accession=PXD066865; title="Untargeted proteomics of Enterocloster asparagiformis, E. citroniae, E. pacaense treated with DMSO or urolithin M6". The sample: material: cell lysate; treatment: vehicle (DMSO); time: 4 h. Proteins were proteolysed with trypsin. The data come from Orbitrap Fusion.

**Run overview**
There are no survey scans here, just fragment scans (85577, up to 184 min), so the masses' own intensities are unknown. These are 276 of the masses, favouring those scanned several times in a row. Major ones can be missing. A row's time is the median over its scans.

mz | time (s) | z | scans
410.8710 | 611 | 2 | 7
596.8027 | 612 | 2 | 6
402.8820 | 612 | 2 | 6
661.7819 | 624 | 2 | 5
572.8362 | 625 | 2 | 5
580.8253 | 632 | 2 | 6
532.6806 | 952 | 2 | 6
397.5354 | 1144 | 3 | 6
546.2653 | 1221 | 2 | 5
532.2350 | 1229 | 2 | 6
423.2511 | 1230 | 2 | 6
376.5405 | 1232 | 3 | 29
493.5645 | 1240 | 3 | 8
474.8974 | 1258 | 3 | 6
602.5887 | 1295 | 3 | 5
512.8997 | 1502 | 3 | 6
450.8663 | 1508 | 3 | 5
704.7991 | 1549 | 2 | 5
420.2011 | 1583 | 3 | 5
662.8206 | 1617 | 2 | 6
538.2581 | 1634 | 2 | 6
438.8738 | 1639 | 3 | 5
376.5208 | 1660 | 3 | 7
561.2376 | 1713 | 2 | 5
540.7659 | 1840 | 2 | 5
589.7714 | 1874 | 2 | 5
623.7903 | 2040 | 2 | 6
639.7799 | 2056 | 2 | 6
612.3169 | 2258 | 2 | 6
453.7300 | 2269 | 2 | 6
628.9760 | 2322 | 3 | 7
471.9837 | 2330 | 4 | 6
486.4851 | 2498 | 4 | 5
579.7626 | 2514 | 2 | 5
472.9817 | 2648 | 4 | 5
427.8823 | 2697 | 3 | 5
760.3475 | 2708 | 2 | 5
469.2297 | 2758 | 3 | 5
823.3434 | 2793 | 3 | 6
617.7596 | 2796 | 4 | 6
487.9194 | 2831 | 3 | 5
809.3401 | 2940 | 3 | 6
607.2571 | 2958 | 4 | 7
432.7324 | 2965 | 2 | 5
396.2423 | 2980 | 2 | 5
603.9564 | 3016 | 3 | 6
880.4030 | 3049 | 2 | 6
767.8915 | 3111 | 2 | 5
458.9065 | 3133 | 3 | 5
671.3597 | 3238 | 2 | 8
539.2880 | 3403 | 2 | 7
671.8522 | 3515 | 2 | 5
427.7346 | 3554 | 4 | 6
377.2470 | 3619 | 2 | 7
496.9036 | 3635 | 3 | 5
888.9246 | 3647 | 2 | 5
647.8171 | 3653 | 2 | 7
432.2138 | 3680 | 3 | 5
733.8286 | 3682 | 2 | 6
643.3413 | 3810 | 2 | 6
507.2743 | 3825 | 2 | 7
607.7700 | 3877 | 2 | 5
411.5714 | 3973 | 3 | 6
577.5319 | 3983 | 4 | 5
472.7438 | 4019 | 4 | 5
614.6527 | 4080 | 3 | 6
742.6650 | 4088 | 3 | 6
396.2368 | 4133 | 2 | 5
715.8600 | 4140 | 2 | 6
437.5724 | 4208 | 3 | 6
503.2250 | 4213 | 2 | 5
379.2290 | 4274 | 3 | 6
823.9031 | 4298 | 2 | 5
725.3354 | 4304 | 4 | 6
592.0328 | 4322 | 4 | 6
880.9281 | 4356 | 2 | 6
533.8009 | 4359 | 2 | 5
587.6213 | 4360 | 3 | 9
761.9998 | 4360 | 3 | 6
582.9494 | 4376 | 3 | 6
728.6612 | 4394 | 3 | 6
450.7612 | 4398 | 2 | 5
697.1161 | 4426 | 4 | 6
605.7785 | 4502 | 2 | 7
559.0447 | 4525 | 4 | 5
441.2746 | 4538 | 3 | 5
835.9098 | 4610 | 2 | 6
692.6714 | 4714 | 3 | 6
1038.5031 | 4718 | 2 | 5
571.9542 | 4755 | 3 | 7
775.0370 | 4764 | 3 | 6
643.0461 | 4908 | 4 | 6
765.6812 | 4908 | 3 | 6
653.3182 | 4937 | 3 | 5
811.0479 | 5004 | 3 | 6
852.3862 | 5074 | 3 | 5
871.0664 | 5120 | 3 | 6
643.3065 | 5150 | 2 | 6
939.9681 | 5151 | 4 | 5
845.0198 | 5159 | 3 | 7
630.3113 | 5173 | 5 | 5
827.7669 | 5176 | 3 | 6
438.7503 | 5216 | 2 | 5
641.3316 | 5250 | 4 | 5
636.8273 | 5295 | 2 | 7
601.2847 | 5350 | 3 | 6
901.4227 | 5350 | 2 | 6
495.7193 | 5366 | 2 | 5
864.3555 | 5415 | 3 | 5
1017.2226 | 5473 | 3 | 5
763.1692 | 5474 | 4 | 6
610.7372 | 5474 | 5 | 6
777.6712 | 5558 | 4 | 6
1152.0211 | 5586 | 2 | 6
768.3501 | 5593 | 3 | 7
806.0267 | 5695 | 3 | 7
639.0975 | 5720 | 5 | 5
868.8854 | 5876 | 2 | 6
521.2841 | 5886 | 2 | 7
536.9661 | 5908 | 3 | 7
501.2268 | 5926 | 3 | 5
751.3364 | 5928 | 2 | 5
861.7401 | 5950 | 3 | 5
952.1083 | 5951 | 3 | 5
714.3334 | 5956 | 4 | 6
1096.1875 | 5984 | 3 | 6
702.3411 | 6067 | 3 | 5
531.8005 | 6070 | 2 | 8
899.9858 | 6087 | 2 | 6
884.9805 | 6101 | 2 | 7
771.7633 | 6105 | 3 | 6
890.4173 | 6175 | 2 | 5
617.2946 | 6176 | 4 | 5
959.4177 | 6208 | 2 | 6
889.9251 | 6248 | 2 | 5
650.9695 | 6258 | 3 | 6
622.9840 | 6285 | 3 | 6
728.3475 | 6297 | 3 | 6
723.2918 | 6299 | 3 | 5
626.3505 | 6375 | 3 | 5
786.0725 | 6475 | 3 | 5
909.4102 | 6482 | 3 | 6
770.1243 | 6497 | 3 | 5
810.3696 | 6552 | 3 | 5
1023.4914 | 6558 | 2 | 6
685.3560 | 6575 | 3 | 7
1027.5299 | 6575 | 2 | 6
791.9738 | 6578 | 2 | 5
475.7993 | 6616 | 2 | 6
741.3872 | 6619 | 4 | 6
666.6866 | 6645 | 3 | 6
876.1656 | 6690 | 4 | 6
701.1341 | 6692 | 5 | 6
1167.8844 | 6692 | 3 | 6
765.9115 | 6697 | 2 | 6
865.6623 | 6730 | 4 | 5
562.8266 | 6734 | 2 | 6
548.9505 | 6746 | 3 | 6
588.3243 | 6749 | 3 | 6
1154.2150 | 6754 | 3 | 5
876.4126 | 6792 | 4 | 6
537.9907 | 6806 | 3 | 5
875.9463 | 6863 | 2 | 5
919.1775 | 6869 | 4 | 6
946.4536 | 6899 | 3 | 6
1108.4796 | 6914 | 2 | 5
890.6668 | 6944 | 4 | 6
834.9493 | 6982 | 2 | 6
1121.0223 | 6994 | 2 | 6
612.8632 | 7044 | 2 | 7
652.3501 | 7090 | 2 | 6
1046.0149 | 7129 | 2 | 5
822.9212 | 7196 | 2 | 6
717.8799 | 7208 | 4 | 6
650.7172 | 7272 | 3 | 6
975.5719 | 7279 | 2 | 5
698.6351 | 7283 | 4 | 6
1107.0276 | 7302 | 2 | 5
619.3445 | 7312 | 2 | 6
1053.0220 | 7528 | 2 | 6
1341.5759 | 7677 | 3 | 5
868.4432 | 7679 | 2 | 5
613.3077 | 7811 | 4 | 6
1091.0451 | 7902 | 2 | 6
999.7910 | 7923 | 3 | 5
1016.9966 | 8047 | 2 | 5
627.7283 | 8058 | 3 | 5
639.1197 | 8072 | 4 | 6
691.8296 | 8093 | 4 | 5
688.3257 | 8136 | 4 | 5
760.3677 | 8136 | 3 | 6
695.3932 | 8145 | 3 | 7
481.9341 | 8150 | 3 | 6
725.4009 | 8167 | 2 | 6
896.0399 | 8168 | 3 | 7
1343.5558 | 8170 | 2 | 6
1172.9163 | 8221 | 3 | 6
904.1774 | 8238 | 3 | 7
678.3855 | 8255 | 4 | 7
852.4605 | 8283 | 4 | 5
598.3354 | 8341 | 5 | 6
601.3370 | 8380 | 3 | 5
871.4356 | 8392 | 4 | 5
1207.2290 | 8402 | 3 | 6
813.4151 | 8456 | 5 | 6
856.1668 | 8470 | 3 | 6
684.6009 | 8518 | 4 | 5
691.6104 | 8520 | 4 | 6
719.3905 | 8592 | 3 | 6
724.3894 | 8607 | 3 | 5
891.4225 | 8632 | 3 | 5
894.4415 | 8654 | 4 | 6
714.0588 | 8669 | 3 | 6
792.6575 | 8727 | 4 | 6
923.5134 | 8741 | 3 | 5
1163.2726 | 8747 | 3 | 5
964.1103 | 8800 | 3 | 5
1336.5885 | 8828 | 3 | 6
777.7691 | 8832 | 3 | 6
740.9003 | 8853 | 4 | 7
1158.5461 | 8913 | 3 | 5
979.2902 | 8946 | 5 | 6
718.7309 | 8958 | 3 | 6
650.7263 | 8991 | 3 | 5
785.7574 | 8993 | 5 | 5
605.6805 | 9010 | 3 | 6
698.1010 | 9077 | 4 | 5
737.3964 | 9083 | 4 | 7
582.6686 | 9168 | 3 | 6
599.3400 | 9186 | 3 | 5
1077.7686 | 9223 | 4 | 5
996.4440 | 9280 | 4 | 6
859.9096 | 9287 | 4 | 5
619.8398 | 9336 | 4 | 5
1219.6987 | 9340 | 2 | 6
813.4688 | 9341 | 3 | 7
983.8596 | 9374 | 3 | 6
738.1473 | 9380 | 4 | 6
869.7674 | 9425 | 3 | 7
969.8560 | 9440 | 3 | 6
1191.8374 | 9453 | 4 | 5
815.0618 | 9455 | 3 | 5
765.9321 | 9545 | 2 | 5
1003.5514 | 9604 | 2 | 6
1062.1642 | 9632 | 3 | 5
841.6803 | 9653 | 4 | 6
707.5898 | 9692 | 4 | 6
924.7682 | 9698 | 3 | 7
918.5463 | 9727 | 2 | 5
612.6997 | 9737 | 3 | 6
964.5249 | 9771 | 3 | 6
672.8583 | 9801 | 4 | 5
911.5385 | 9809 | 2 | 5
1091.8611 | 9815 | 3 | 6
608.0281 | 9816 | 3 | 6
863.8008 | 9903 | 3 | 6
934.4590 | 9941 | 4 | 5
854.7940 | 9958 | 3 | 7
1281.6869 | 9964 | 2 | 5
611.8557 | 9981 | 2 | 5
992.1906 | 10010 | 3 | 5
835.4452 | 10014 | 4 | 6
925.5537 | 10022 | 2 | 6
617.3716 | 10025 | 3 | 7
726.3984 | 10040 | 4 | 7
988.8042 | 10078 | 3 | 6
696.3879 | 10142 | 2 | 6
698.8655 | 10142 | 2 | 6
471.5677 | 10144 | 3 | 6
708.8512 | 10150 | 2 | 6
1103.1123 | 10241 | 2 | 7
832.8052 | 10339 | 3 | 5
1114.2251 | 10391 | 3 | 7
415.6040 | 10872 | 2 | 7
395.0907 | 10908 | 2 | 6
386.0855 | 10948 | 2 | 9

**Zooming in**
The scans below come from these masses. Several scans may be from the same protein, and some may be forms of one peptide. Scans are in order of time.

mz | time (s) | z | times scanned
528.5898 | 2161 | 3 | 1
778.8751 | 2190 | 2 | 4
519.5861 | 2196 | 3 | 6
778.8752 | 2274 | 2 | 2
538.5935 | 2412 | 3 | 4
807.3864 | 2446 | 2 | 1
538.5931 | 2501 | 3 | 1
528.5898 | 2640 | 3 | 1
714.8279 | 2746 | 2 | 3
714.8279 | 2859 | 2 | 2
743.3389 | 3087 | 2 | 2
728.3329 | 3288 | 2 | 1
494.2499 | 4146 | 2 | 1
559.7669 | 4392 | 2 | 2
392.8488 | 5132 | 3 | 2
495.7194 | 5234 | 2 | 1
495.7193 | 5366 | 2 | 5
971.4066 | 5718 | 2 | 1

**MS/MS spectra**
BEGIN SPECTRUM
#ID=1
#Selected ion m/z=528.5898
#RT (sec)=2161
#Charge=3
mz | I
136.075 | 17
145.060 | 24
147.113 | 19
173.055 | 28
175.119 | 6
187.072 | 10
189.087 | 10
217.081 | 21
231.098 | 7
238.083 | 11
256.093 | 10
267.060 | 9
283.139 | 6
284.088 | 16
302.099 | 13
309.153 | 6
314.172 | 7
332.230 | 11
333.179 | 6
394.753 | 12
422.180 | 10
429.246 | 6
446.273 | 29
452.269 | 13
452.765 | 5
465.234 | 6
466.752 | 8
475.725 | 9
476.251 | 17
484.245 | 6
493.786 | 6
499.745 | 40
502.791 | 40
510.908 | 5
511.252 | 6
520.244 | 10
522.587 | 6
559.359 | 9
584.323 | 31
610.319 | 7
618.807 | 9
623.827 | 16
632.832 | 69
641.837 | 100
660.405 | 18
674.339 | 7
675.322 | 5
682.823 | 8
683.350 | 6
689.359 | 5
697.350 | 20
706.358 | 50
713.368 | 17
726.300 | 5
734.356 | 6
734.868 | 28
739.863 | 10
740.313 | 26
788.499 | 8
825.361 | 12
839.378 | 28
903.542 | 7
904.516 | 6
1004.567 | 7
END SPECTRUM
Rank 1: DGES(fo)YTDKTINGKK
Est. probability: 0.90
Not ruled out: -
Protein: Cell wall-binding repeat protein (CLOSTASPAR_06705, C0DBP8, [Clostridium] asparagiforme)
Fragment matches:
147.113  y1+ +K
332.230  y3+ +GK
446.273  y4+ +N
559.359  y5+ +I
660.405  y6+ +T
788.499  y7+ +K
394.753  y7++
452.269  y8++ +D
1004.567  y9+ +T
502.791  y9++
584.323  y10++ +Y
641.837  y11++ +S(fo)
706.358  y12++ +E
734.868  y13++ +G
173.055  b2+ +DG
302.099  b3+ +E
429.246  y4-NH3+
493.786  y9-H2O++
632.832  y11-H2O++
697.350  y12-H2O++
284.088  b3-H2O+
145.060  a2+
522.587  parent-H2O+++
187.072  GE internal
189.087  TD-CO internal
217.081  TD internal
136.075  Y immonium

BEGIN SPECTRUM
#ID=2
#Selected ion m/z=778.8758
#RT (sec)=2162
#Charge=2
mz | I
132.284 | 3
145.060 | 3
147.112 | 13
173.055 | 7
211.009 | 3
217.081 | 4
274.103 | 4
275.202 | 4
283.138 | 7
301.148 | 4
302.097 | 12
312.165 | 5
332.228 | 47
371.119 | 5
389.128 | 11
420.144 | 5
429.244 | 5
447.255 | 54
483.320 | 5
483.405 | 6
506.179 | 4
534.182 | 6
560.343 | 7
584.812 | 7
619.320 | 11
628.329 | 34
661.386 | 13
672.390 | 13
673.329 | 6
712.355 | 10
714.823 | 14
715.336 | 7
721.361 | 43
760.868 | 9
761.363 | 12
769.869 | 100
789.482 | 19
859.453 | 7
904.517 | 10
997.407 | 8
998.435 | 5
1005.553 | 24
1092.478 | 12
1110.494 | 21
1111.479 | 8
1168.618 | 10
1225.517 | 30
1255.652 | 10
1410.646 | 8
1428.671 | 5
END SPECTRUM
Against scan 1, this peptide measures about 27.01 Da lighter. The peaks in common include that scan's b2+, b3+, y1+ and y3+. Shifted by that mass, divided by the ion's charge: scan 1's y11++ to 628.329, y13++ to 721.361.
Rank 1: DGESYTDKTIN(deam)GKK
Est. probability: 0.98
Not ruled out: -
Protein: Cell wall-binding repeat protein (CLOSTASPAR_06705, C0DBP8, [Clostridium] asparagiforme)
Fragment matches:
147.112  y1+ +K
332.228  y3+ +GK
447.255  y4+ +N(deam)
560.343  y5+ +I
661.386  y6+ +T
789.482  y7+ +K
904.517  y8+ +D
1005.553  y9+ +T
1168.618  y10+ +Y
584.812  y10++
1255.652  y11+ +S
628.329  y11++
721.361  y13++ +GE
173.055  b2+ +DG
302.097  b3+ +E
389.128  b4+ +S
997.407  b9+
1110.494  b10+ +I
1225.517  b11+ +N(deam)
1410.646  b13+ +GK
429.244  y4-H2O+
619.320  y11-H2O++
712.355  y13-H2O++
371.119  b4-H2O+
534.182  b5-H2O+
1092.478  b10-H2O+
145.060  a2+
274.103  a3+
769.869  parent-H2O++
217.081  ES internal
301.148  N(deam)GK internal

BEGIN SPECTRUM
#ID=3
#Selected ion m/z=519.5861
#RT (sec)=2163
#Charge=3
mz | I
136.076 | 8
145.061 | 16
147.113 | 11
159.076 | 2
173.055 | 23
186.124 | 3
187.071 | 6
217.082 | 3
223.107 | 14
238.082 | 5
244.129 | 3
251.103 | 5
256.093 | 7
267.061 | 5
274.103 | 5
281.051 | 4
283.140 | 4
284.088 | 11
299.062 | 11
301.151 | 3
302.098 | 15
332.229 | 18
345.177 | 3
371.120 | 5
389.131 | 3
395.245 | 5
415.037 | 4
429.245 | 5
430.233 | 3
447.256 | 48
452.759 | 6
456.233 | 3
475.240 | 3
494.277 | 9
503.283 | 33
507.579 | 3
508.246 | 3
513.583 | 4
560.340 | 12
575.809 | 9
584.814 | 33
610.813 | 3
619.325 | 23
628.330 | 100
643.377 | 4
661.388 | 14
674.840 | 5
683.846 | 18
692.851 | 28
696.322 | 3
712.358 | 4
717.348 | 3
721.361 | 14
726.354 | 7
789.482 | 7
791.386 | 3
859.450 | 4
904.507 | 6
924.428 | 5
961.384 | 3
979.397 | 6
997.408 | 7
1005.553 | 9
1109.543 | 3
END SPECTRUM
The same neutral mass as scan 2, at another charge and at about the same time. Recurring here: that scan's y5+, y6+, y7+, y8+, y9+, y10++, y11++ and y13++.
Rank 1: DGESYTDKTIN(deam)GKK
Est. probability: 0.98
Not ruled out: -
Protein: Cell wall-binding repeat protein (CLOSTASPAR_06705, C0DBP8, [Clostridium] asparagiforme)
Fragment matches:
147.113  y1+ +K
332.229  y3+ +GK
447.256  y4+ +N(deam)
560.340  y5+ +I
661.388  y6+ +T
789.482  y7+ +K
395.245  y7++
904.507  y8+ +D
452.759  y8++
1005.553  y9+ +T
503.283  y9++
584.814  y10++ +Y
628.330  y11++ +S
692.851  y12++ +E
721.361  y13++ +G
173.055  b2+ +DG
302.098  b3+ +E
389.131  b4+ +S
997.408  b9+
429.245  y4-H2O+
430.233  y4-NH3+
643.377  y6-H2O+
494.277  y9-H2O++
575.809  y10-H2O++
619.325  y11-H2O++
683.846  y12-H2O++
712.358  y13-H2O++
284.088  b3-H2O+
371.120  b4-H2O+
979.397  b9-H2O+
145.061  a2+
274.103  a3+
513.583  parent-H2O+++
159.076  GE-CO internal
186.124  GK internal
187.071  GE internal
217.082  ES internal
223.107  SY-CO internal
244.129  DK internal
251.103  SY internal
301.151  N(deam)GK internal
345.177  TDK internal
136.076  Y immonium

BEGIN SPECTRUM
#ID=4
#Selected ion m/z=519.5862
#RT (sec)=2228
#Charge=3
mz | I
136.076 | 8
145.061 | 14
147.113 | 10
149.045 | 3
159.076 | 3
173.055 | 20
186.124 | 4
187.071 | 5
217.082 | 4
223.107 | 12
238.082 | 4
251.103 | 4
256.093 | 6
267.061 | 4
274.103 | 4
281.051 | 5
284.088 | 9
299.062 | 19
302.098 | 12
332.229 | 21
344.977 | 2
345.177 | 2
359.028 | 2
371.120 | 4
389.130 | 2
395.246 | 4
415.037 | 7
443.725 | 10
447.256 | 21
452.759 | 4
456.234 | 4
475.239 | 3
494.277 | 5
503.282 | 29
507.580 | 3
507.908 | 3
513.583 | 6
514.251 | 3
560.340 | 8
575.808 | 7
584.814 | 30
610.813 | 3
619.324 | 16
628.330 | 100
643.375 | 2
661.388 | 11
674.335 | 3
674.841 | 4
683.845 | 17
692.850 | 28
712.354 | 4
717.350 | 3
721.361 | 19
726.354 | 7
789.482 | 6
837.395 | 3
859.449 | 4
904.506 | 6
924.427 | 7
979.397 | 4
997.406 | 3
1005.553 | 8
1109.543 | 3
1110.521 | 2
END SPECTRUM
The same neutral mass as scan 2, at another charge. The peaks in common include scan 2's y5+, y6+, y7+, y8+, y9+, y10++, y11++ and y13++.
Rank 1: DGESYTDKTIN(deam)GKK
Est. probability: 0.99
Not ruled out: -
Protein: Cell wall-binding repeat protein (CLOSTASPAR_06705, C0DBP8, [Clostridium] asparagiforme)
Fragment matches:
147.113  y1+ +K
332.229  y3+ +GK
447.256  y4+ +N(deam)
560.340  y5+ +I
661.388  y6+ +T
789.482  y7+ +K
395.246  y7++
904.506  y8+ +D
452.759  y8++
1005.553  y9+ +T
503.282  y9++
584.814  y10++ +Y
628.330  y11++ +S
692.850  y12++ +E
721.361  y13++ +G
173.055  b2+ +DG
302.098  b3+ +E
389.130  b4+ +S
997.406  b9+
643.375  y6-H2O+
494.277  y9-H2O++
575.808  y10-H2O++
619.324  y11-H2O++
683.845  y12-H2O++
712.354  y13-H2O++
284.088  b3-H2O+
371.120  b4-H2O+
979.397  b9-H2O+
145.061  a2+
274.103  a3+
513.583  parent-H2O+++
159.076  GE-CO internal
186.124  GK internal
187.071  GE internal
217.082  ES internal
223.107  SY-CO internal
251.103  SY internal
345.177  TDK internal
136.076  Y immonium

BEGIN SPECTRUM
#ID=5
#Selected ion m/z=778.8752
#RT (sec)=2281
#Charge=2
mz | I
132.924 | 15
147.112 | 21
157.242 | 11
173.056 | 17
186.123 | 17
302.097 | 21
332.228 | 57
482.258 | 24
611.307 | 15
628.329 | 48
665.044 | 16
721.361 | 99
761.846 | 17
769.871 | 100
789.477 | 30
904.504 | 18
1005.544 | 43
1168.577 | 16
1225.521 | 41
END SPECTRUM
Same neutral mass as scan 3, in a different charge state, but 2 min later. Shared peaks include scan 3's b3+, y1+, y3+, y7+, y8+, y9+, y11++ and y13++.
Rank 1: DGESYTDKTIN(deam)GKK
Est. probability: 0.99
Not ruled out: -
Protein: Cell wall-binding repeat protein (CLOSTASPAR_06705, C0DBP8, [Clostridium] asparagiforme)
Fragment matches:
147.112  y1+ +K
332.228  y3+ +GK
789.477  y7+
904.504  y8+ +D
1005.544  y9+ +T
628.329  y11++ +SY
721.361  y13++ +GE
173.056  b2+ +DG
302.097  b3+ +E
1225.521  b11+
769.871  parent-H2O++
186.123  GK internal

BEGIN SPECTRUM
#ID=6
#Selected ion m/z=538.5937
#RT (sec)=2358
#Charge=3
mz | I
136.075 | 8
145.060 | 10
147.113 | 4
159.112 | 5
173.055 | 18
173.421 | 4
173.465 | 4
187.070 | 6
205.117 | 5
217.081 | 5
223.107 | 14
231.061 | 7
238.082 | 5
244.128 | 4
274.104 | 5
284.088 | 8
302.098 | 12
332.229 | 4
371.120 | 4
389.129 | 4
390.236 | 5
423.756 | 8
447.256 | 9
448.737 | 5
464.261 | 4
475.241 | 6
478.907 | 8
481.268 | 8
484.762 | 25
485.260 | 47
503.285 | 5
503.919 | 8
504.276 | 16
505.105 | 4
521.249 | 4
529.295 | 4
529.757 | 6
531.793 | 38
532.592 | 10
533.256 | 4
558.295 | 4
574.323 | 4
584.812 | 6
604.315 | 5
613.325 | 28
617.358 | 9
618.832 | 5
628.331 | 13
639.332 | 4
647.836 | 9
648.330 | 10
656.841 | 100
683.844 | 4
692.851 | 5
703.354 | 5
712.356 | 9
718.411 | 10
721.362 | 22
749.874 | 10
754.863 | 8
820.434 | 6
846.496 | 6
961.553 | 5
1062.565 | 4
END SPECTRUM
Compared with scan 1, the neutral mass is about 30.01 Da heavier. Recurring here: scan 1's b2+, b3+ and y1+. Moved by the same mass, divided by the ion's charge: that scan's y11++ to 656.841, y12++ to 721.362, y13++ to 749.874.
Rank 1: DGESYTDKTINGK(cm)K
Est. probability: 0.55
Not ruled out: DGESYTDKTINGKK(cm) (0.20); anything else (0.25)
Localization is not certain.
Protein: Cell wall-binding repeat protein (CLOSTASPAR_06705, C0DBP8, [Clostridium] asparagiforme), if the peptide is right
Fragment matches for the first candidate:
147.113  y1+ +K
390.236  y3+ +GK(cm)
504.276  y4+ +N
617.358  y5+ +I
718.411  y6+ +T
846.496  y7+ +K
423.756  y7++
481.268  y8++ +D
1062.565  y9+ +T
531.793  y9++
613.325  y10++ +Y
656.841  y11++ +S
721.362  y12++ +E
749.874  y13++ +G
173.055  b2+ +DG
302.098  b3+ +E
389.129  b4+ +S
244.128  y4-NH3++
604.315  y10-H2O++
647.836  y11-H2O++
648.330  y11-NH3++
712.356  y12-H2O++
284.088  b3-H2O+
371.120  b4-H2O+
145.060  a2+
274.104  a3+
532.592  parent-H2O+++
187.070  GE internal
217.081  ES internal
136.075  Y immonium

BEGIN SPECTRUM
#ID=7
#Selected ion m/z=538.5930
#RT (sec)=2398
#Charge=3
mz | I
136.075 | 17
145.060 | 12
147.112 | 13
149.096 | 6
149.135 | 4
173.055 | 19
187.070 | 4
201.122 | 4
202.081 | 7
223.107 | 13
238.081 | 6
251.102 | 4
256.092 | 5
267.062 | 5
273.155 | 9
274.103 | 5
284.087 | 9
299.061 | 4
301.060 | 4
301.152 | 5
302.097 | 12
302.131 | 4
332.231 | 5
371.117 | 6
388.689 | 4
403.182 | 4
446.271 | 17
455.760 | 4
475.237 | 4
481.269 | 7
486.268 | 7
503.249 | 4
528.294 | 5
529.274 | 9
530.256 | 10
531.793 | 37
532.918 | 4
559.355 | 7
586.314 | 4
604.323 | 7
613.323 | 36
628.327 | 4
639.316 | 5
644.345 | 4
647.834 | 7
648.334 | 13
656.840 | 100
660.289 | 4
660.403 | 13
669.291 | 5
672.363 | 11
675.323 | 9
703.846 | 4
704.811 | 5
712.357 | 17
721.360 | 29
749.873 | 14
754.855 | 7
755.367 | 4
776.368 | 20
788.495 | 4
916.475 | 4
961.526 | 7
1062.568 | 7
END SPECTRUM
Relative to scan 1, the neutral mass is about 30.01 Da heavier. Shared peaks include scan 1's b2+, b3+, y1+, y3+, y4+, y5+ and y6+. Moved by the same mass, divided by the ion's charge: scan 1's y11++ to 656.840, y12++ to 721.360, y13++ to 749.873.
Rank 1: DGESYTDK(cm)TINGKK
Est. probability: 0.55
Not ruled out: anything else (0.45)
Protein: Cell wall-binding repeat protein (CLOSTASPAR_06705, C0DBP8, [Clostridium] asparagiforme), if the peptide is right
Fragment matches:
147.112  y1+ +K
332.231  y3+ +GK
446.271  y4+ +N
559.355  y5+ +I
660.403  y6+ +T
961.526  y8+ +DK(cm)
481.269  y8++
1062.568  y9+ +T
531.793  y9++
613.323  y10++ +Y
656.840  y11++ +S
721.360  y12++ +E
749.873  y13++ +G
173.055  b2+ +DG
302.097  b3+ +E
604.323  y10-H2O++
647.834  y11-H2O++
648.334  y11-NH3++
712.357  y12-H2O++
284.087  b3-H2O+
371.117  b4-H2O+
145.060  a2+
274.103  a3+
532.918  parent-NH3+++
187.070  GE internal
223.107  SY-CO internal
251.102  SY internal
302.131  DK(cm) internal
403.182  TDK(cm) internal
136.075  Y immonium

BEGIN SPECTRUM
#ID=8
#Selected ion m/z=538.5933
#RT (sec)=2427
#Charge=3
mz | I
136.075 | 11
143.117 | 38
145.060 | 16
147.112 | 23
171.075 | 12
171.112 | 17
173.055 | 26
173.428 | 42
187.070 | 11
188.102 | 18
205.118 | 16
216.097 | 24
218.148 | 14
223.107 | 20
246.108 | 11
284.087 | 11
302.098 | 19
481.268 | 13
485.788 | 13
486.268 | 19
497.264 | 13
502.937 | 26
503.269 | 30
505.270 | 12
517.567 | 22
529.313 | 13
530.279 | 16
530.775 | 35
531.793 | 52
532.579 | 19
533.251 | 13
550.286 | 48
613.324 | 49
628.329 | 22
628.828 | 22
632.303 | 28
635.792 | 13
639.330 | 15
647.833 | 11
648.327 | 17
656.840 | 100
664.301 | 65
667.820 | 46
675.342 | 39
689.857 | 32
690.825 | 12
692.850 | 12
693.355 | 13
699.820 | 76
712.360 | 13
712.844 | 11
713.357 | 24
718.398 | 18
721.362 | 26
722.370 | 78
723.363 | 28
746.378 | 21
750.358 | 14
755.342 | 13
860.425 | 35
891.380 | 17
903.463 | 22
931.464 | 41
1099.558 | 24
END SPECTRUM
Rank 1: DGESYTDKTINGKK(cm)
Est. probability: 0.40
Not ruled out: DGESYTDKTINGK(cm)K (0.30); anything else (0.30)
Localization is not certain.
Protein: Cell wall-binding repeat protein (CLOSTASPAR_06705, C0DBP8, [Clostridium] asparagiforme), if the peptide is right
Fragment matches for the first candidate:
205.118  y1+ +K(cm)
481.268  y8++
531.793  y9++ +T
613.324  y10++ +Y
656.840  y11++ +S
721.362  y12++ +E
173.055  b2+ +DG
302.098  b3+ +E
486.268  y4-H2O+
647.833  y11-H2O++
648.327  y11-NH3++
712.360  y12-H2O++
712.844  y12-NH3++
284.087  b3-H2O+
145.060  a2+
136.075  Y immonium

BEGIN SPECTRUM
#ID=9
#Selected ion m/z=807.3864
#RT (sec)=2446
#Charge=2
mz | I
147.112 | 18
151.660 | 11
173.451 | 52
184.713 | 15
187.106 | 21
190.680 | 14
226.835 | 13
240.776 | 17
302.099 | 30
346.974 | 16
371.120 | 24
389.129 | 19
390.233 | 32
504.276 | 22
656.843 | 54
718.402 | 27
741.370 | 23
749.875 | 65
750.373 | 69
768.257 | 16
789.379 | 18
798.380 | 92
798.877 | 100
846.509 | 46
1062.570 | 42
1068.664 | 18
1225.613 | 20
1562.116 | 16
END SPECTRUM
Relative to scan 1, this peptide measures about 30.01 Da heavier. The peaks in common include that scan's b3+ and y1+. Shifted by that mass, divided by the ion's charge: that scan's y11++ to 656.843, y13++ to 749.875.
Rank 1: DGESYTDKTINGK(cm)K
Est. probability: 0.70
Not ruled out: anything else (0.30)
Protein: Cell wall-binding repeat protein (CLOSTASPAR_06705, C0DBP8, [Clostridium] asparagiforme), if the peptide is right
Fragment matches:
147.112  y1+ +K
390.233  y3+ +GK(cm)
504.276  y4+ +N
718.402  y6+ +TI
846.509  y7+ +K
1062.570  y9+ +TD
656.843  y11++ +SY
749.875  y13++ +GE
302.099  b3+ +DGE
389.129  b4+ +S
768.257  b7+ +YTD
741.370  y13-NH3++
371.120  b4-H2O+
798.380  parent-H2O++
798.877  parent-NH3++
750.373  y13++ 13C

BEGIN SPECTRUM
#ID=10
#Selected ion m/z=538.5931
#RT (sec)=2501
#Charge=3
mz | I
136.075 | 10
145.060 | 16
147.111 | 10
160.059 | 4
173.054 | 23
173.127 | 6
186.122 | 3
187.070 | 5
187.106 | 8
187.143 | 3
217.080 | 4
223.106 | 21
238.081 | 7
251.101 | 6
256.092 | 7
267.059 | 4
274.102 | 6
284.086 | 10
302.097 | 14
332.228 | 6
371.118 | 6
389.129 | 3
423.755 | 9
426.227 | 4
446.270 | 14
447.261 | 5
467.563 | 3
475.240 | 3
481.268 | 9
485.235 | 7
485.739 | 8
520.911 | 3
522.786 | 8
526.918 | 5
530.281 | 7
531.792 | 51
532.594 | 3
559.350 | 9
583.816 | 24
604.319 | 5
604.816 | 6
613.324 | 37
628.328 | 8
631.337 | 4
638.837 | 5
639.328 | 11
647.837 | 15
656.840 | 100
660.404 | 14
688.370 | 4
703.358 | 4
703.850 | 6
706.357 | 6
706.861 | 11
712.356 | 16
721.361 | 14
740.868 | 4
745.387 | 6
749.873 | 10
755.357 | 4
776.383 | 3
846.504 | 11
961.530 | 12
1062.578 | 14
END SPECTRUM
Against scan 1, this peptide measures about 30.01 Da heavier. Shared peaks include scan 1's b2+, b3+, y1+, y3+, y4+, y5+ and y6+. Shifted by that mass, divided by the ion's charge: that scan's y11++ to 656.840, y12++ to 721.361, y13++ to 749.873.
Rank 1: DGESYTDK(cm)TINGKK
Est. probability: 0.75
Not ruled out: anything else (0.25)
Protein: Cell wall-binding repeat protein (CLOSTASPAR_06705, C0DBP8, [Clostridium] asparagiforme), if the peptide is right
Fragment matches:
147.111  y1+ +K
332.228  y3+ +GK
446.270  y4+ +N
559.350  y5+ +I
660.404  y6+ +T
846.504  y7+ +K(cm)
423.755  y7++
961.530  y8+ +D
481.268  y8++
1062.578  y9+ +T
531.792  y9++
613.324  y10++ +Y
656.840  y11++ +S
721.361  y12++ +E
749.873  y13++ +G
173.054  b2+ +DG
302.097  b3+ +E
389.129  b4+ +S
522.786  y9-H2O++
604.319  y10-H2O++
604.816  y10-NH3++
647.837  y11-H2O++
712.356  y12-H2O++
740.868  y13-H2O++
284.086  b3-H2O+
371.118  b4-H2O+
145.060  a2+
274.102  a3+
532.594  parent-H2O+++
186.122  GK internal
187.070  GE internal
217.080  ES internal
223.106  SY-CO internal
251.101  SY internal
136.075  Y immonium

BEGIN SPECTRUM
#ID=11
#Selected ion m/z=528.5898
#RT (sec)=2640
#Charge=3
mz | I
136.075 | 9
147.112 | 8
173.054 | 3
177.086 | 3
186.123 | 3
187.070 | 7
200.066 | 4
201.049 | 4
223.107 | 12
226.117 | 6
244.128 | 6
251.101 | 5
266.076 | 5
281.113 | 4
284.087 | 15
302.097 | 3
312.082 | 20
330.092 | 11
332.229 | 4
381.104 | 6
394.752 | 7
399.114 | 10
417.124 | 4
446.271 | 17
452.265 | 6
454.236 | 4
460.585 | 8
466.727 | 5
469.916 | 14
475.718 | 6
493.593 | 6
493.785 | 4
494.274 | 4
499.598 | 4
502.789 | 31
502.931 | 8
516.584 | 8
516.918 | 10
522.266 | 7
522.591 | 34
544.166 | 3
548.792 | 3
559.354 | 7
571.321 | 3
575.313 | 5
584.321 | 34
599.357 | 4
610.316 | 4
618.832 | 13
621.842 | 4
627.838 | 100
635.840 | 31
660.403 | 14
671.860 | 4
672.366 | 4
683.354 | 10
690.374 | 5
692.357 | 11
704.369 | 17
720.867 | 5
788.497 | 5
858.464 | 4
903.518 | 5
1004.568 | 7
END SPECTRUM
The same precursor as scan 1, but 8 min later. A modification may sit on another residue here, which would move the fragments between the two sites. Recurring here: that scan's y5+, y6+, y7+, y7++, y8++, y9+, y9++ and y10++.
Rank 1: (fo)-DGESYTDKTINGKK
Est. probability: 0.85
Not ruled out: anything else (0.15)
Protein: Cell wall-binding repeat protein (CLOSTASPAR_06705, C0DBP8, [Clostridium] asparagiforme)
Fragment matches:
147.112  y1+ +K
332.229  y3+ +GK
446.271  y4+ +N
559.354  y5+ +I
660.403  y6+ +T
788.497  y7+ +K
394.752  y7++
903.518  y8+ +D
452.265  y8++
1004.568  y9+ +T
502.789  y9++
584.321  y10++ +Y
627.838  y11++ +S
692.357  y12++ +E
720.867  y13++ +G
201.049  b2+ +(fo)-DG
330.092  b3+ +E
417.124  b4+ +S
493.785  y9-H2O++
494.274  y9-NH3++
575.313  y10-H2O++
618.832  y11-H2O++
683.354  y12-H2O++
312.082  b3-H2O+
399.114  b4-H2O+
173.054  a2+
302.097  a3+
186.123  GK internal
187.070  GE internal
223.107  SY-CO internal
244.128  DK internal
251.101  SY internal
136.075  Y immonium

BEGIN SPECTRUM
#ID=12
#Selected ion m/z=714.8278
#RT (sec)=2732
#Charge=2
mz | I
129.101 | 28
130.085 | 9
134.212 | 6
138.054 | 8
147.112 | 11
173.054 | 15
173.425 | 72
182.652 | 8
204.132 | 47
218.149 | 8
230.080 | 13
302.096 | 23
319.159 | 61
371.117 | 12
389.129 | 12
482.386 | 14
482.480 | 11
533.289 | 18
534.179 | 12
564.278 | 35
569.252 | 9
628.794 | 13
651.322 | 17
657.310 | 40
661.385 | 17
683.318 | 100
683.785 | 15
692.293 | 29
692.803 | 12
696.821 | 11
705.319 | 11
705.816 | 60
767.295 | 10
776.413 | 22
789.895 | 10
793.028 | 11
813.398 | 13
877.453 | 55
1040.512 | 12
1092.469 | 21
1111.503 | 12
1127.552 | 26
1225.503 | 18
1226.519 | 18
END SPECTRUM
Against scan 5, this peptide measures about 128.09 Da lighter. The peaks in common include scan 5's b2+, b3+, b11+ and y1+. Moved by the same mass, divided by the ion's charge: scan 5's y3+ to 204.132 (y2+ here), y7+ to 661.385 (y6+ here), y8+ to 776.413 (y7+ here), y9+ to 877.453 (y8+ here), y11++ to 564.278 (y10++ here).
Rank 1: DGESYTDKTIN(deam)GK
Est. probability: 0.99
Not ruled out: -
Protein: Cell wall-binding repeat protein (CLOSTASPAR_06705, C0DBP8, [Clostridium] asparagiforme)
Fragment matches:
147.112  y1+ +K
204.132  y2+ +G
319.159  y3+ +N(deam)
533.289  y5+ +TI
661.385  y6+ +K
776.413  y7+ +D
877.453  y8+ +T
1040.512  y9+ +Y
1127.552  y10+ +S
564.278  y10++
628.794  y11++ +E
657.310  y12++ +G
173.054  b2+ +DG
302.096  b3+ +E
389.129  b4+ +S
1225.503  b11+
129.101  y1-H2O+
130.085  y1-NH3+
371.117  b4-H2O+
534.179  b5-H2O+
1092.469  b10-H2O+
705.816  parent-H2O++

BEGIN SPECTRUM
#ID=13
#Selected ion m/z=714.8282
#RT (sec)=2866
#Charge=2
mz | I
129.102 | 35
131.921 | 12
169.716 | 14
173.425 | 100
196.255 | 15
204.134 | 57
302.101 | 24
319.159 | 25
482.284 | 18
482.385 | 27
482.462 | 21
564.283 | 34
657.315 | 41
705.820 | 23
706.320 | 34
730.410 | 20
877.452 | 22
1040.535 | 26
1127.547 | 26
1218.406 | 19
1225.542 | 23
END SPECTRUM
The same precursor as scan 12, but 2 min later. The peaks in common include that scan's b3+, y2+, y3+, y8+, y9+, y10+, y10++ and y12++.
Rank 1: DGESYTDKTIN(deam)GK
Est. probability: 0.99
Not ruled out: -
Protein: Cell wall-binding repeat protein (CLOSTASPAR_06705, C0DBP8, [Clostridium] asparagiforme)
Fragment matches:
204.134  y2+ +GK
319.159  y3+ +N(deam)
877.452  y8+
1040.535  y9+ +Y
1127.547  y10+ +S
564.283  y10++
657.315  y12++ +GE
302.101  b3+ +DGE
1225.542  b11+
129.102  y1-H2O+
705.820  parent-H2O++
706.320  parent-NH3++

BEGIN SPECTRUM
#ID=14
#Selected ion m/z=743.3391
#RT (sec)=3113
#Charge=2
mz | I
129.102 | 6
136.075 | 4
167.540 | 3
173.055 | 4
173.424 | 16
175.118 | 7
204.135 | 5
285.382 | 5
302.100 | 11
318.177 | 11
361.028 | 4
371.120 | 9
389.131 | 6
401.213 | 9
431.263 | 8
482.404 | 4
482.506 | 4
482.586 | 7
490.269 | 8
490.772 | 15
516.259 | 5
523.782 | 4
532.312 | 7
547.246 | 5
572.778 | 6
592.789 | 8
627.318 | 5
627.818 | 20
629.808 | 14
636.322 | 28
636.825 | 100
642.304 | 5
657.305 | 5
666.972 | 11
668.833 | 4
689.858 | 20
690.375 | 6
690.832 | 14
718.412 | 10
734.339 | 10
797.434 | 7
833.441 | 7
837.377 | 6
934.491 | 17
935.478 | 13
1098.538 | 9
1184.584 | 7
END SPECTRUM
Against scan 13, the neutral mass is about 57.02 Da heavier. The peaks in common include scan 13's b3+ and y2+. Moved by the same mass, divided by the ion's charge: scan 13's y8+ to 934.491, y10+ to 1184.584, y10++ to 592.789.
Rank 1: DGESYTDK(cm)TINGK
Est. probability: 0.75
Not ruled out: anything else (0.25)
Protein: Cell wall-binding repeat protein (CLOSTASPAR_06705, C0DBP8, [Clostridium] asparagiforme), if the peptide is right
Fragment matches:
204.135  y2+ +GK
318.177  y3+ +N
431.263  y4+ +I
532.312  y5+ +T
718.412  y6+ +K(cm)
833.441  y7+ +D
934.491  y8+ +T
1184.584  y10+ +SY
592.789  y10++
173.055  b2+ +DG
302.100  b3+ +E
389.131  b4+ +S
129.102  y1-H2O+
371.120  b4-H2O+
734.339  parent-H2O++
136.075  Y immonium

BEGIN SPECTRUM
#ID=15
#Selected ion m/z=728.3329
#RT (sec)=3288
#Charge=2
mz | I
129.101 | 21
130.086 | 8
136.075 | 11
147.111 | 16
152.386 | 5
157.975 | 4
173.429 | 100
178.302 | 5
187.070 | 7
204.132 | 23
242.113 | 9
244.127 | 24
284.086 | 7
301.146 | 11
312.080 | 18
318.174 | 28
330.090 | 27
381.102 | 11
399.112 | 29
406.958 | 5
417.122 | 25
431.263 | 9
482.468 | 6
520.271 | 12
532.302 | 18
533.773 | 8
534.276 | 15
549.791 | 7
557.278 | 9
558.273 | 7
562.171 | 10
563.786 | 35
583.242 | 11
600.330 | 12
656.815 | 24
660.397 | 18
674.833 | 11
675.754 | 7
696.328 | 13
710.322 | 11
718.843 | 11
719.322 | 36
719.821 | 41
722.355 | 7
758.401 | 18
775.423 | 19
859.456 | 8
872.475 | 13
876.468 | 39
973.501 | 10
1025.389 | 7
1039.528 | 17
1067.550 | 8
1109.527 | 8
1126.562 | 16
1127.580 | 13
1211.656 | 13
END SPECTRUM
Compared with scan 1, this peptide measures about 128.10 Da lighter. Recurring here: that scan's y1+. Moved by the same mass: scan 1's y3+ to 204.132 (y2+ here), y4+ to 318.174 (y3+ here), y6+ to 532.302 (y5+ here), y7+ to 660.397 (y6+ here), y9+ to 876.468 (y8+ here).
Rank 1: (fo)-DGESYTDKTINGK
Est. probability: 0.85
Not ruled out: anything else (0.15)
Protein: Cell wall-binding repeat protein (CLOSTASPAR_06705, C0DBP8, [Clostridium] asparagiforme)
Fragment matches:
147.111  y1+ +K
204.132  y2+ +G
318.174  y3+ +N
532.302  y5+ +TI
660.397  y6+ +K
775.423  y7+ +D
876.468  y8+ +T
1039.528  y9+ +Y
520.271  y9++
1126.562  y10+ +S
563.786  y10++
656.815  y12++ +GE
330.090  b3+ +(fo)-DGE
417.122  b4+ +S
1025.389  b9+
129.101  y1-H2O+
130.086  y1-NH3+
301.146  y3-NH3+
758.401  y7-NH3+
1109.527  y10-NH3+
312.080  b3-H2O+
399.112  b4-H2O+
562.171  b5-H2O+
719.322  parent-H2O++
719.821  parent-NH3++
187.070  GE internal
244.127  DK internal
136.075  Y immonium

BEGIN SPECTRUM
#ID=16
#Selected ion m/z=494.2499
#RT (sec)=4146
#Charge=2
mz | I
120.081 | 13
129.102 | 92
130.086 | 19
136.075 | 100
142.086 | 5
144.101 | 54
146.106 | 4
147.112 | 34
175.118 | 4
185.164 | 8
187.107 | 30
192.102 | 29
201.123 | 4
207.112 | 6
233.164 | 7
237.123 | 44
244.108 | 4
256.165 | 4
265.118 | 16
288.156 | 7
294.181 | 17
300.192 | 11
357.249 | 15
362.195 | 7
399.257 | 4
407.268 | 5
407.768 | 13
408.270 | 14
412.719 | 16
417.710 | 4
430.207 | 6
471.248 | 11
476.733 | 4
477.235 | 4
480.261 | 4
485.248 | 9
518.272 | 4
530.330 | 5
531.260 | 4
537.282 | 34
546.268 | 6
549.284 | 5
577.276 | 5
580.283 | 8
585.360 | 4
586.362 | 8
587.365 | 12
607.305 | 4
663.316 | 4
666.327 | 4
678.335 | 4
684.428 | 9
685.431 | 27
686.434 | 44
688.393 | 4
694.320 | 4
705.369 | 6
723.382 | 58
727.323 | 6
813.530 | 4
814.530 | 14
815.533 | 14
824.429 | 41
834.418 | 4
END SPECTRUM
Rank 1: YTK(cm)GWFK
Est. probability: 0.75
Not ruled out: anything else (0.25)
Protein: Cell wall-binding repeat protein (CLOSTASPAR_06705, C0DBP8, [Clostridium] asparagiforme), if the peptide is right
Fragment matches:
147.112  y1+ +K
294.181  y2+ +F
480.261  y3+ +W
537.282  y4+ +G
723.382  y5+ +K(cm)
362.195  y5++
824.429  y6+ +T
412.719  y6++
265.118  b2+ +YT
694.320  b5+ +K(cm)GW
129.102  y1-H2O+
130.086  y1-NH3+
237.123  a2+
666.327  a5+
485.248  parent-H2O++
244.108  GW internal
288.156  TK(cm) internal
430.207  K(cm)GW internal
531.260  TK(cm)GW internal
577.276  K(cm)GWF internal
120.081  F immonium
136.075  Y immonium

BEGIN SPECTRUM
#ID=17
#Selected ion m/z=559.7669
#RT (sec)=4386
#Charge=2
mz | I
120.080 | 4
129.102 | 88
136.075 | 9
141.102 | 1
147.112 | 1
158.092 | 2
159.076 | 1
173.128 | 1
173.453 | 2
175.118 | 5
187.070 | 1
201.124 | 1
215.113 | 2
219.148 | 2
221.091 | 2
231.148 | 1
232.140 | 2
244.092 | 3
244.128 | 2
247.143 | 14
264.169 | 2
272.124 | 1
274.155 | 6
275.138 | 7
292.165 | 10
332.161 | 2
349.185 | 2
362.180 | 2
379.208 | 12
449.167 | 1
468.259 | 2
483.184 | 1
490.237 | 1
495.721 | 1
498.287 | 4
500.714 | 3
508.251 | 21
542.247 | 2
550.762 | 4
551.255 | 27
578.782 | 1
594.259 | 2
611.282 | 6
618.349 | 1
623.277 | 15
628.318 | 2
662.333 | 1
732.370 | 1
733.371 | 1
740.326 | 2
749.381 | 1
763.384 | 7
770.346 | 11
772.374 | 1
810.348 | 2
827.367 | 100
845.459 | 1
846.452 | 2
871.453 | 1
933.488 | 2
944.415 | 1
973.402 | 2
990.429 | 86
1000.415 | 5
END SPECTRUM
Rank 1: KYGFDEFGR
Est. probability: 0.99
Not ruled out: -
Protein: Cell wall-binding repeat protein (CLOSTASPAR_06705, C0DBP8, [Clostridium] asparagiforme)
Fragment matches:
175.118  y1+ +R
232.140  y2+ +G
379.208  y3+ +F
508.251  y4+ +E
623.277  y5+ +D
770.346  y6+ +F
827.367  y7+ +G
990.429  y8+ +Y
495.721  y8++
292.165  b2+ +KY
349.185  b3+ +G
611.282  b5+ +FD
740.326  b6+ +E
944.415  b8+ +FG
158.092  y1-NH3+
215.113  y2-NH3+
362.180  y3-NH3+
490.237  y4-H2O+
810.348  y7-NH3+
973.402  y8-NH3+
274.155  b2-H2O+
275.138  b2-NH3+
332.161  b3-NH3+
594.259  b5-NH3+
264.169  a2+
550.762  parent-H2O++
551.255  parent-NH3++
221.091  YG internal
449.167  GFDE internal
483.184  YGFD internal
120.080  F immonium
136.075  Y immonium

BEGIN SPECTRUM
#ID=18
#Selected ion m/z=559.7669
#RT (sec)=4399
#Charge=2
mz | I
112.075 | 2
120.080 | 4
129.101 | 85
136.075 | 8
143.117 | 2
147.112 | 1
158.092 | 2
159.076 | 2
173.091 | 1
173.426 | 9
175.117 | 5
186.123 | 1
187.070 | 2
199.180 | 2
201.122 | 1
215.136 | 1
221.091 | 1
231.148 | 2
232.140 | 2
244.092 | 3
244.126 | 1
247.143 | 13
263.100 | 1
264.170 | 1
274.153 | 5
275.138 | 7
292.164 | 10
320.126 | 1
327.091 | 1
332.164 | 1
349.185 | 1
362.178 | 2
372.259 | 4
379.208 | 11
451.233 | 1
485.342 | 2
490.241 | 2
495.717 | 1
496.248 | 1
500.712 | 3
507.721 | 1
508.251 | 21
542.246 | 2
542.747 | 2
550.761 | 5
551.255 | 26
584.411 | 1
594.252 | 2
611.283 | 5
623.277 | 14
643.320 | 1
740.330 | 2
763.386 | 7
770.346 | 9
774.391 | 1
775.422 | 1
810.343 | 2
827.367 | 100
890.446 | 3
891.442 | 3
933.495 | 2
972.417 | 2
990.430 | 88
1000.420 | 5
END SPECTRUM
The same precursor as scan 17 and at about the same time. Recurring here: scan 17's y2+, y3+, y4+, y5+, y6+, y7+, y8+ and y8++.
Rank 1: KYGFDEFGR
Est. probability: 0.99
Not ruled out: -
Protein: Cell wall-binding repeat protein (CLOSTASPAR_06705, C0DBP8, [Clostridium] asparagiforme)
Fragment matches:
175.117  y1+ +R
232.140  y2+ +G
379.208  y3+ +F
508.251  y4+ +E
623.277  y5+ +D
770.346  y6+ +F
827.367  y7+ +G
990.430  y8+ +Y
495.717  y8++
292.164  b2+ +KY
349.185  b3+ +G
496.248  b4+ +F
611.283  b5+ +D
740.330  b6+ +E
158.092  y1-NH3+
362.178  y3-NH3+
490.241  y4-H2O+
810.343  y7-NH3+
972.417  y8-H2O+
274.153  b2-H2O+
275.138  b2-NH3+
332.164  b3-NH3+
594.252  b5-NH3+
264.170  a2+
550.761  parent-H2O++
551.255  parent-NH3++
221.091  YG internal
263.100  FD internal
320.126  GFD internal
120.080  F immonium
136.075  Y immonium

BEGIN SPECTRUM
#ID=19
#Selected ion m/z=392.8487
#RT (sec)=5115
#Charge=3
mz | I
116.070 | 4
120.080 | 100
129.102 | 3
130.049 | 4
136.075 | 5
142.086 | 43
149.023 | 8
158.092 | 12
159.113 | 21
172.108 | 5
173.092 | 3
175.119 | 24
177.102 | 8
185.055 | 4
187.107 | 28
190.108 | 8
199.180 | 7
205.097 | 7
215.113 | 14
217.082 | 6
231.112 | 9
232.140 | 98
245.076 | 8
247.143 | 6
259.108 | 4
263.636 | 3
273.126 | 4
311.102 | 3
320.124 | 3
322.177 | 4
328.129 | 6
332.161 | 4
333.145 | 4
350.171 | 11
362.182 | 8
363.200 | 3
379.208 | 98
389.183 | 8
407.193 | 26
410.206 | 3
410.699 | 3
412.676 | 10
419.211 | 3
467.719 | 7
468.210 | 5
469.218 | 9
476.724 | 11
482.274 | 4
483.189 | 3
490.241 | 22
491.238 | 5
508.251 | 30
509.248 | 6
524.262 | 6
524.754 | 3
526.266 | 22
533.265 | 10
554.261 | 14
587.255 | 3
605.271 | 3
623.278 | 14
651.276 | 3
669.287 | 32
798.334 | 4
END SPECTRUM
Compared with scan 17, this peptide measures about 58.01 Da heavier. Recurring here: that scan's y1+, y2+, y3+, y4+ and y5+. Moved by the same mass: scan 17's b2+ to 350.171, b3+ to 407.193, b5+ to 669.287, b6+ to 798.334.
Rank 1: K(cm)YGFDEFGR
Est. probability: 0.75
Not ruled out: anything else (0.25)
Protein: Cell wall-binding repeat protein (CLOSTASPAR_06705, C0DBP8, [Clostridium] asparagiforme), if the peptide is right
Fragment matches:
175.119  y1+ +R
232.140  y2+ +G
379.208  y3+ +F
190.108  y3++
508.251  y4+ +E
623.278  y5+ +D
350.171  b2+ +K(cm)Y
407.193  b3+ +G
554.261  b4+ +F
669.287  b5+ +D
798.334  b6+ +E
158.092  y1-NH3+
215.113  y2-NH3+
362.182  y3-NH3+
490.241  y4-H2O+
605.271  y5-H2O+
332.161  b2-H2O+
333.145  b2-NH3+
389.183  b3-H2O+
651.276  b5-H2O+
159.113  a1+
322.177  a2+
526.266  a4+
177.102  GF-CO internal
205.097  GF internal
217.082  DE-CO internal
245.076  DE internal
320.124  GFD internal
483.189  YGFD internal
120.080  F immonium
136.075  Y immonium

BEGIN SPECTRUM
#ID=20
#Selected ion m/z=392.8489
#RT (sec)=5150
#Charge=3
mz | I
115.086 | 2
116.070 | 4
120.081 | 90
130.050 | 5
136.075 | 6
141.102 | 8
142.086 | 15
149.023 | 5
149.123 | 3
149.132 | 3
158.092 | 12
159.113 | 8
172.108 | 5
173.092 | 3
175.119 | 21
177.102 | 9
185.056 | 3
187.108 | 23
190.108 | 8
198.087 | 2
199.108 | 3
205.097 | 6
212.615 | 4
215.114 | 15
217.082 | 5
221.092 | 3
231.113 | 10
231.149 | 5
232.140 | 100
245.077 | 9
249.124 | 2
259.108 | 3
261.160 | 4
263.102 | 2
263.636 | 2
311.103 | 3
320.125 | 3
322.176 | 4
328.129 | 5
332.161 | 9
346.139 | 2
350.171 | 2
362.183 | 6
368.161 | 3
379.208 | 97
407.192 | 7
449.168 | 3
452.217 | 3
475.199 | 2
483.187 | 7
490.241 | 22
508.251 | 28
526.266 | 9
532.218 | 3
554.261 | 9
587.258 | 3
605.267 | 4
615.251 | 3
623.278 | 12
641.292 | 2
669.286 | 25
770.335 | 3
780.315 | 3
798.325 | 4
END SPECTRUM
Relative to scan 17, the neutral mass is about 58.01 Da heavier. Shared peaks include scan 17's y1+, y2+, y3+, y4+ and y5+. Shifted by that mass: that scan's b2+ to 350.171, b3+ to 407.192, b5+ to 669.286, b6+ to 798.325.
Rank 1: K(cm)YGFDEFGR
Est. probability: 0.75
Not ruled out: anything else (0.25)
Protein: Cell wall-binding repeat protein (CLOSTASPAR_06705, C0DBP8, [Clostridium] asparagiforme), if the peptide is right
Fragment matches:
175.119  y1+ +R
232.140  y2+ +G
379.208  y3+ +F
190.108  y3++
508.251  y4+ +E
623.278  y5+ +D
350.171  b2+ +K(cm)Y
407.192  b3+ +G
554.261  b4+ +F
669.286  b5+ +D
798.325  b6+ +E
158.092  y1-NH3+
215.114  y2-NH3+
362.183  y3-NH3+
490.241  y4-H2O+
605.267  y5-H2O+
332.161  b2-H2O+
780.315  b6-H2O+
159.113  a1+
322.176  a2+
526.266  a4+
641.292  a5+
770.335  a6+
177.102  GF-CO internal
205.097  GF internal
217.082  DE-CO internal
221.092  YG internal
245.077  DE internal
263.102  FD internal
320.125  GFD internal
368.161  YGF internal
449.168  GFDE internal
483.187  YGFD internal
120.081  F immonium
136.075  Y immonium

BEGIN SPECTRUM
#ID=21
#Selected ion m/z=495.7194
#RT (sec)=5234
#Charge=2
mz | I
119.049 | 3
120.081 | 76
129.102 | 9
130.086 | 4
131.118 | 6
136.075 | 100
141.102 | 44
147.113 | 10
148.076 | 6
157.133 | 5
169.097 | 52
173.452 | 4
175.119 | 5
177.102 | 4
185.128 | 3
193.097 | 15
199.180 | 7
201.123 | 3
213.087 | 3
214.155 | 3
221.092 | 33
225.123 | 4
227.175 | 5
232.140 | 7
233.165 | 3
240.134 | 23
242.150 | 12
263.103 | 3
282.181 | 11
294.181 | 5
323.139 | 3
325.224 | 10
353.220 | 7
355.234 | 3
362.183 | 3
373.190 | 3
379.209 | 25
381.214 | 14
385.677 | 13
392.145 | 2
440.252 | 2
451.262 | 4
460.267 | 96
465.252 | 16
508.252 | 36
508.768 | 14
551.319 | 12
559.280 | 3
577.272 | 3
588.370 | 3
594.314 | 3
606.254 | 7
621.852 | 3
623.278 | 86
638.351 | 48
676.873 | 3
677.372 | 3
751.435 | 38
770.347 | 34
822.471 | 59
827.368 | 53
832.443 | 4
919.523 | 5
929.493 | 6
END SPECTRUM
Relative to scan 17, the neutral mass is about 128.09 Da lighter. Shared peaks include that scan's y1+, y2+, y3+, y4+, y5+, y6+ and y7+. Moved by the same mass: that scan's b3+ to 221.092 (b2+ here).
Rank 1: YGFDEFGR
Est. probability: 0.99
Not ruled out: -
Protein: Cell wall-binding repeat protein (CLOSTASPAR_06705, C0DBP8, [Clostridium] asparagiforme)
Fragment matches:
175.119  y1+ +R
232.140  y2+ +G
379.209  y3+ +F
508.252  y4+ +E
623.278  y5+ +D
770.347  y6+ +F
385.677  y6++
827.368  y7+ +G
221.092  b2+ +YG
362.183  y3-NH3+
606.254  y5-NH3+
193.097  a2+
263.103  FD internal
392.145  FDE internal
120.081  F immonium
136.075  Y immonium
Another precursor seems to contribute: APALSGISFK (2+), giving y1+ 147.113, b2+ 169.097, b3+ 240.134, y2+ 294.181, b4+ 353.220, y3+ 381.214, b5+ 440.252, y5+ 551.319, y6+ 638.351, y7+ 751.435, y8+ 822.471, y9+ 919.523

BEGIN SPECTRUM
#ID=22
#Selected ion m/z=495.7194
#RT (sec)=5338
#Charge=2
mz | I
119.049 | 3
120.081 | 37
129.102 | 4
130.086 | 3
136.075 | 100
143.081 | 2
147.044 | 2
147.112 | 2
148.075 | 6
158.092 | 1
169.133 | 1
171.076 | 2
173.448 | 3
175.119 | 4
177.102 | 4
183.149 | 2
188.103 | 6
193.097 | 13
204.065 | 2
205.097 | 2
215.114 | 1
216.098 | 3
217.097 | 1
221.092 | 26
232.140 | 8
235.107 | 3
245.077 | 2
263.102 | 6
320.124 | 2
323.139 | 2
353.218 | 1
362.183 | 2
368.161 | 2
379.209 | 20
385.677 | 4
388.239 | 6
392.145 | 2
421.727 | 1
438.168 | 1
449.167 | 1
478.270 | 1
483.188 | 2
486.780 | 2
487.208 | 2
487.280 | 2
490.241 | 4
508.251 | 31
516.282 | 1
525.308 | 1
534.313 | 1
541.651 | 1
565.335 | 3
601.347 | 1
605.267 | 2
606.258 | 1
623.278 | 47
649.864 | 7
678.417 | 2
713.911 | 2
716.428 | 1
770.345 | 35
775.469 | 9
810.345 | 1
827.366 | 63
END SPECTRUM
The same precursor as scan 21, but 2 min later. Shared peaks include scan 21's y1+, y2+, y3+, y4+, y5+, y6+, y6++ and y7+.
Rank 1: YGFDEFGR
Est. probability: 0.99
Not ruled out: -
Protein: Cell wall-binding repeat protein (CLOSTASPAR_06705, C0DBP8, [Clostridium] asparagiforme)
Fragment matches:
175.119  y1+ +R
232.140  y2+ +G
379.209  y3+ +F
508.251  y4+ +E
623.278  y5+ +D
770.345  y6+ +F
385.677  y6++
827.366  y7+ +G
221.092  b2+ +YG
368.161  b3+ +F
483.188  b4+ +D
158.092  y1-NH3+
215.114  y2-NH3+
362.183  y3-NH3+
490.241  y4-H2O+
605.267  y5-H2O+
810.345  y7-NH3+
193.097  a2+
487.208  parent-NH3++
177.102  GF-CO internal
205.097  GF internal
235.107  FD-CO internal
245.077  DE internal
263.102  FD internal
320.124  GFD internal
392.145  FDE internal
449.167  GFDE internal
120.081  F immonium
136.075  Y immonium

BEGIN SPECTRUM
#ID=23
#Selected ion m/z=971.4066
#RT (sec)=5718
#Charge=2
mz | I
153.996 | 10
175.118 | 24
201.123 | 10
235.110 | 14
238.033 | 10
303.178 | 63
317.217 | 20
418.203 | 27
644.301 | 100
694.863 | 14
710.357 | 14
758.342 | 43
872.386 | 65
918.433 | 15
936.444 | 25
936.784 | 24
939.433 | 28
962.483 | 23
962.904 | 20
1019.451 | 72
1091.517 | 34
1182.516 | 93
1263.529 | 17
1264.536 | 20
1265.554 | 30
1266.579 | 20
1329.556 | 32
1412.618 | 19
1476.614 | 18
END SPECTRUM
Rank 1: YSNTFM(ox)YFNNPEDGAR
Est. probability: 0.99
Not ruled out: -
Protein: Cell wall-binding repeat protein (CLOSTASPAR_06705, C0DBP8, [Clostridium] asparagiforme)
Fragment matches:
175.118  y1+ +R
303.178  y3+ +GA
418.203  y4+ +D
644.301  y6+ +PE
758.342  y7+ +N
872.386  y8+ +N
1019.451  y9+ +F
1182.516  y10+ +Y
1329.556  y11+ +M(ox)
1476.614  y12+ +F
1265.554  y11-CH4SO+
1412.618  y12-CH4SO+
962.904  parent-NH3++

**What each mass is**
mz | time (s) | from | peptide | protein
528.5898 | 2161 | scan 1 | DGES(fo)YTDKTINGKK | Cell wall-binding repeat protein (C0DBP8)
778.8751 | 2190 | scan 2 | DGESYTDKTIN(deam)GKK | Cell wall-binding repeat protein (C0DBP8)
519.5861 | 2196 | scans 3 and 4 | DGESYTDKTIN(deam)GKK | Cell wall-binding repeat protein (C0DBP8)
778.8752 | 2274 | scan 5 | DGESYTDKTIN(deam)GKK | Cell wall-binding repeat protein (C0DBP8)
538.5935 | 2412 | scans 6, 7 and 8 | DGESYTDK(cm)TINGKK (uncertain) | Cell wall-binding repeat protein (C0DBP8), if the peptide is right
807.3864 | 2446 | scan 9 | DGESYTDKTINGK(cm)K (uncertain) | Cell wall-binding repeat protein (C0DBP8), if the peptide is right
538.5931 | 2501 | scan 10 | DGESYTDK(cm)TINGKK (uncertain) | Cell wall-binding repeat protein (C0DBP8), if the peptide is right
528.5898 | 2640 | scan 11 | (fo)-DGESYTDKTINGKK | Cell wall-binding repeat protein (C0DBP8)
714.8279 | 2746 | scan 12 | DGESYTDKTIN(deam)GK | Cell wall-binding repeat protein (C0DBP8)
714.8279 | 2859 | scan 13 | DGESYTDKTIN(deam)GK | Cell wall-binding repeat protein (C0DBP8)
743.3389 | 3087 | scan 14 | DGESYTDK(cm)TINGK (uncertain) | Cell wall-binding repeat protein (C0DBP8), if the peptide is right
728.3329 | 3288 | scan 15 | (fo)-DGESYTDKTINGK | Cell wall-binding repeat protein (C0DBP8)
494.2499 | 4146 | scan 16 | YTK(cm)GWFK (uncertain) | Cell wall-binding repeat protein (C0DBP8), if the peptide is right
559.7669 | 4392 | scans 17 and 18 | KYGFDEFGR | Cell wall-binding repeat protein (C0DBP8)
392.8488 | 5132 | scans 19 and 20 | K(cm)YGFDEFGR (uncertain) | Cell wall-binding repeat protein (C0DBP8), if the peptide is right
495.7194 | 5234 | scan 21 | YGFDEFGR | Cell wall-binding repeat protein (C0DBP8)
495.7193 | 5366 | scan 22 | YGFDEFGR | Cell wall-binding repeat protein (C0DBP8)
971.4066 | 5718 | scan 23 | YSNTFM(ox)YFNNPEDGAR | Cell wall-binding repeat protein (C0DBP8)

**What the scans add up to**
- Scans 1, 2, 3, 4, 5, 11, 12, 13, 15, 17, 18, 21, 22 and 23: 5 peptides of Cell wall-binding repeat protein (CLOSTASPAR_06705, C0DBP8, [Clostridium] asparagiforme). These scans cover residues 181-202 and 223-238 of its 501 residues. Scans 6, 7, 8, 9, 10, 14, 16, 19 and 20 may belong here too.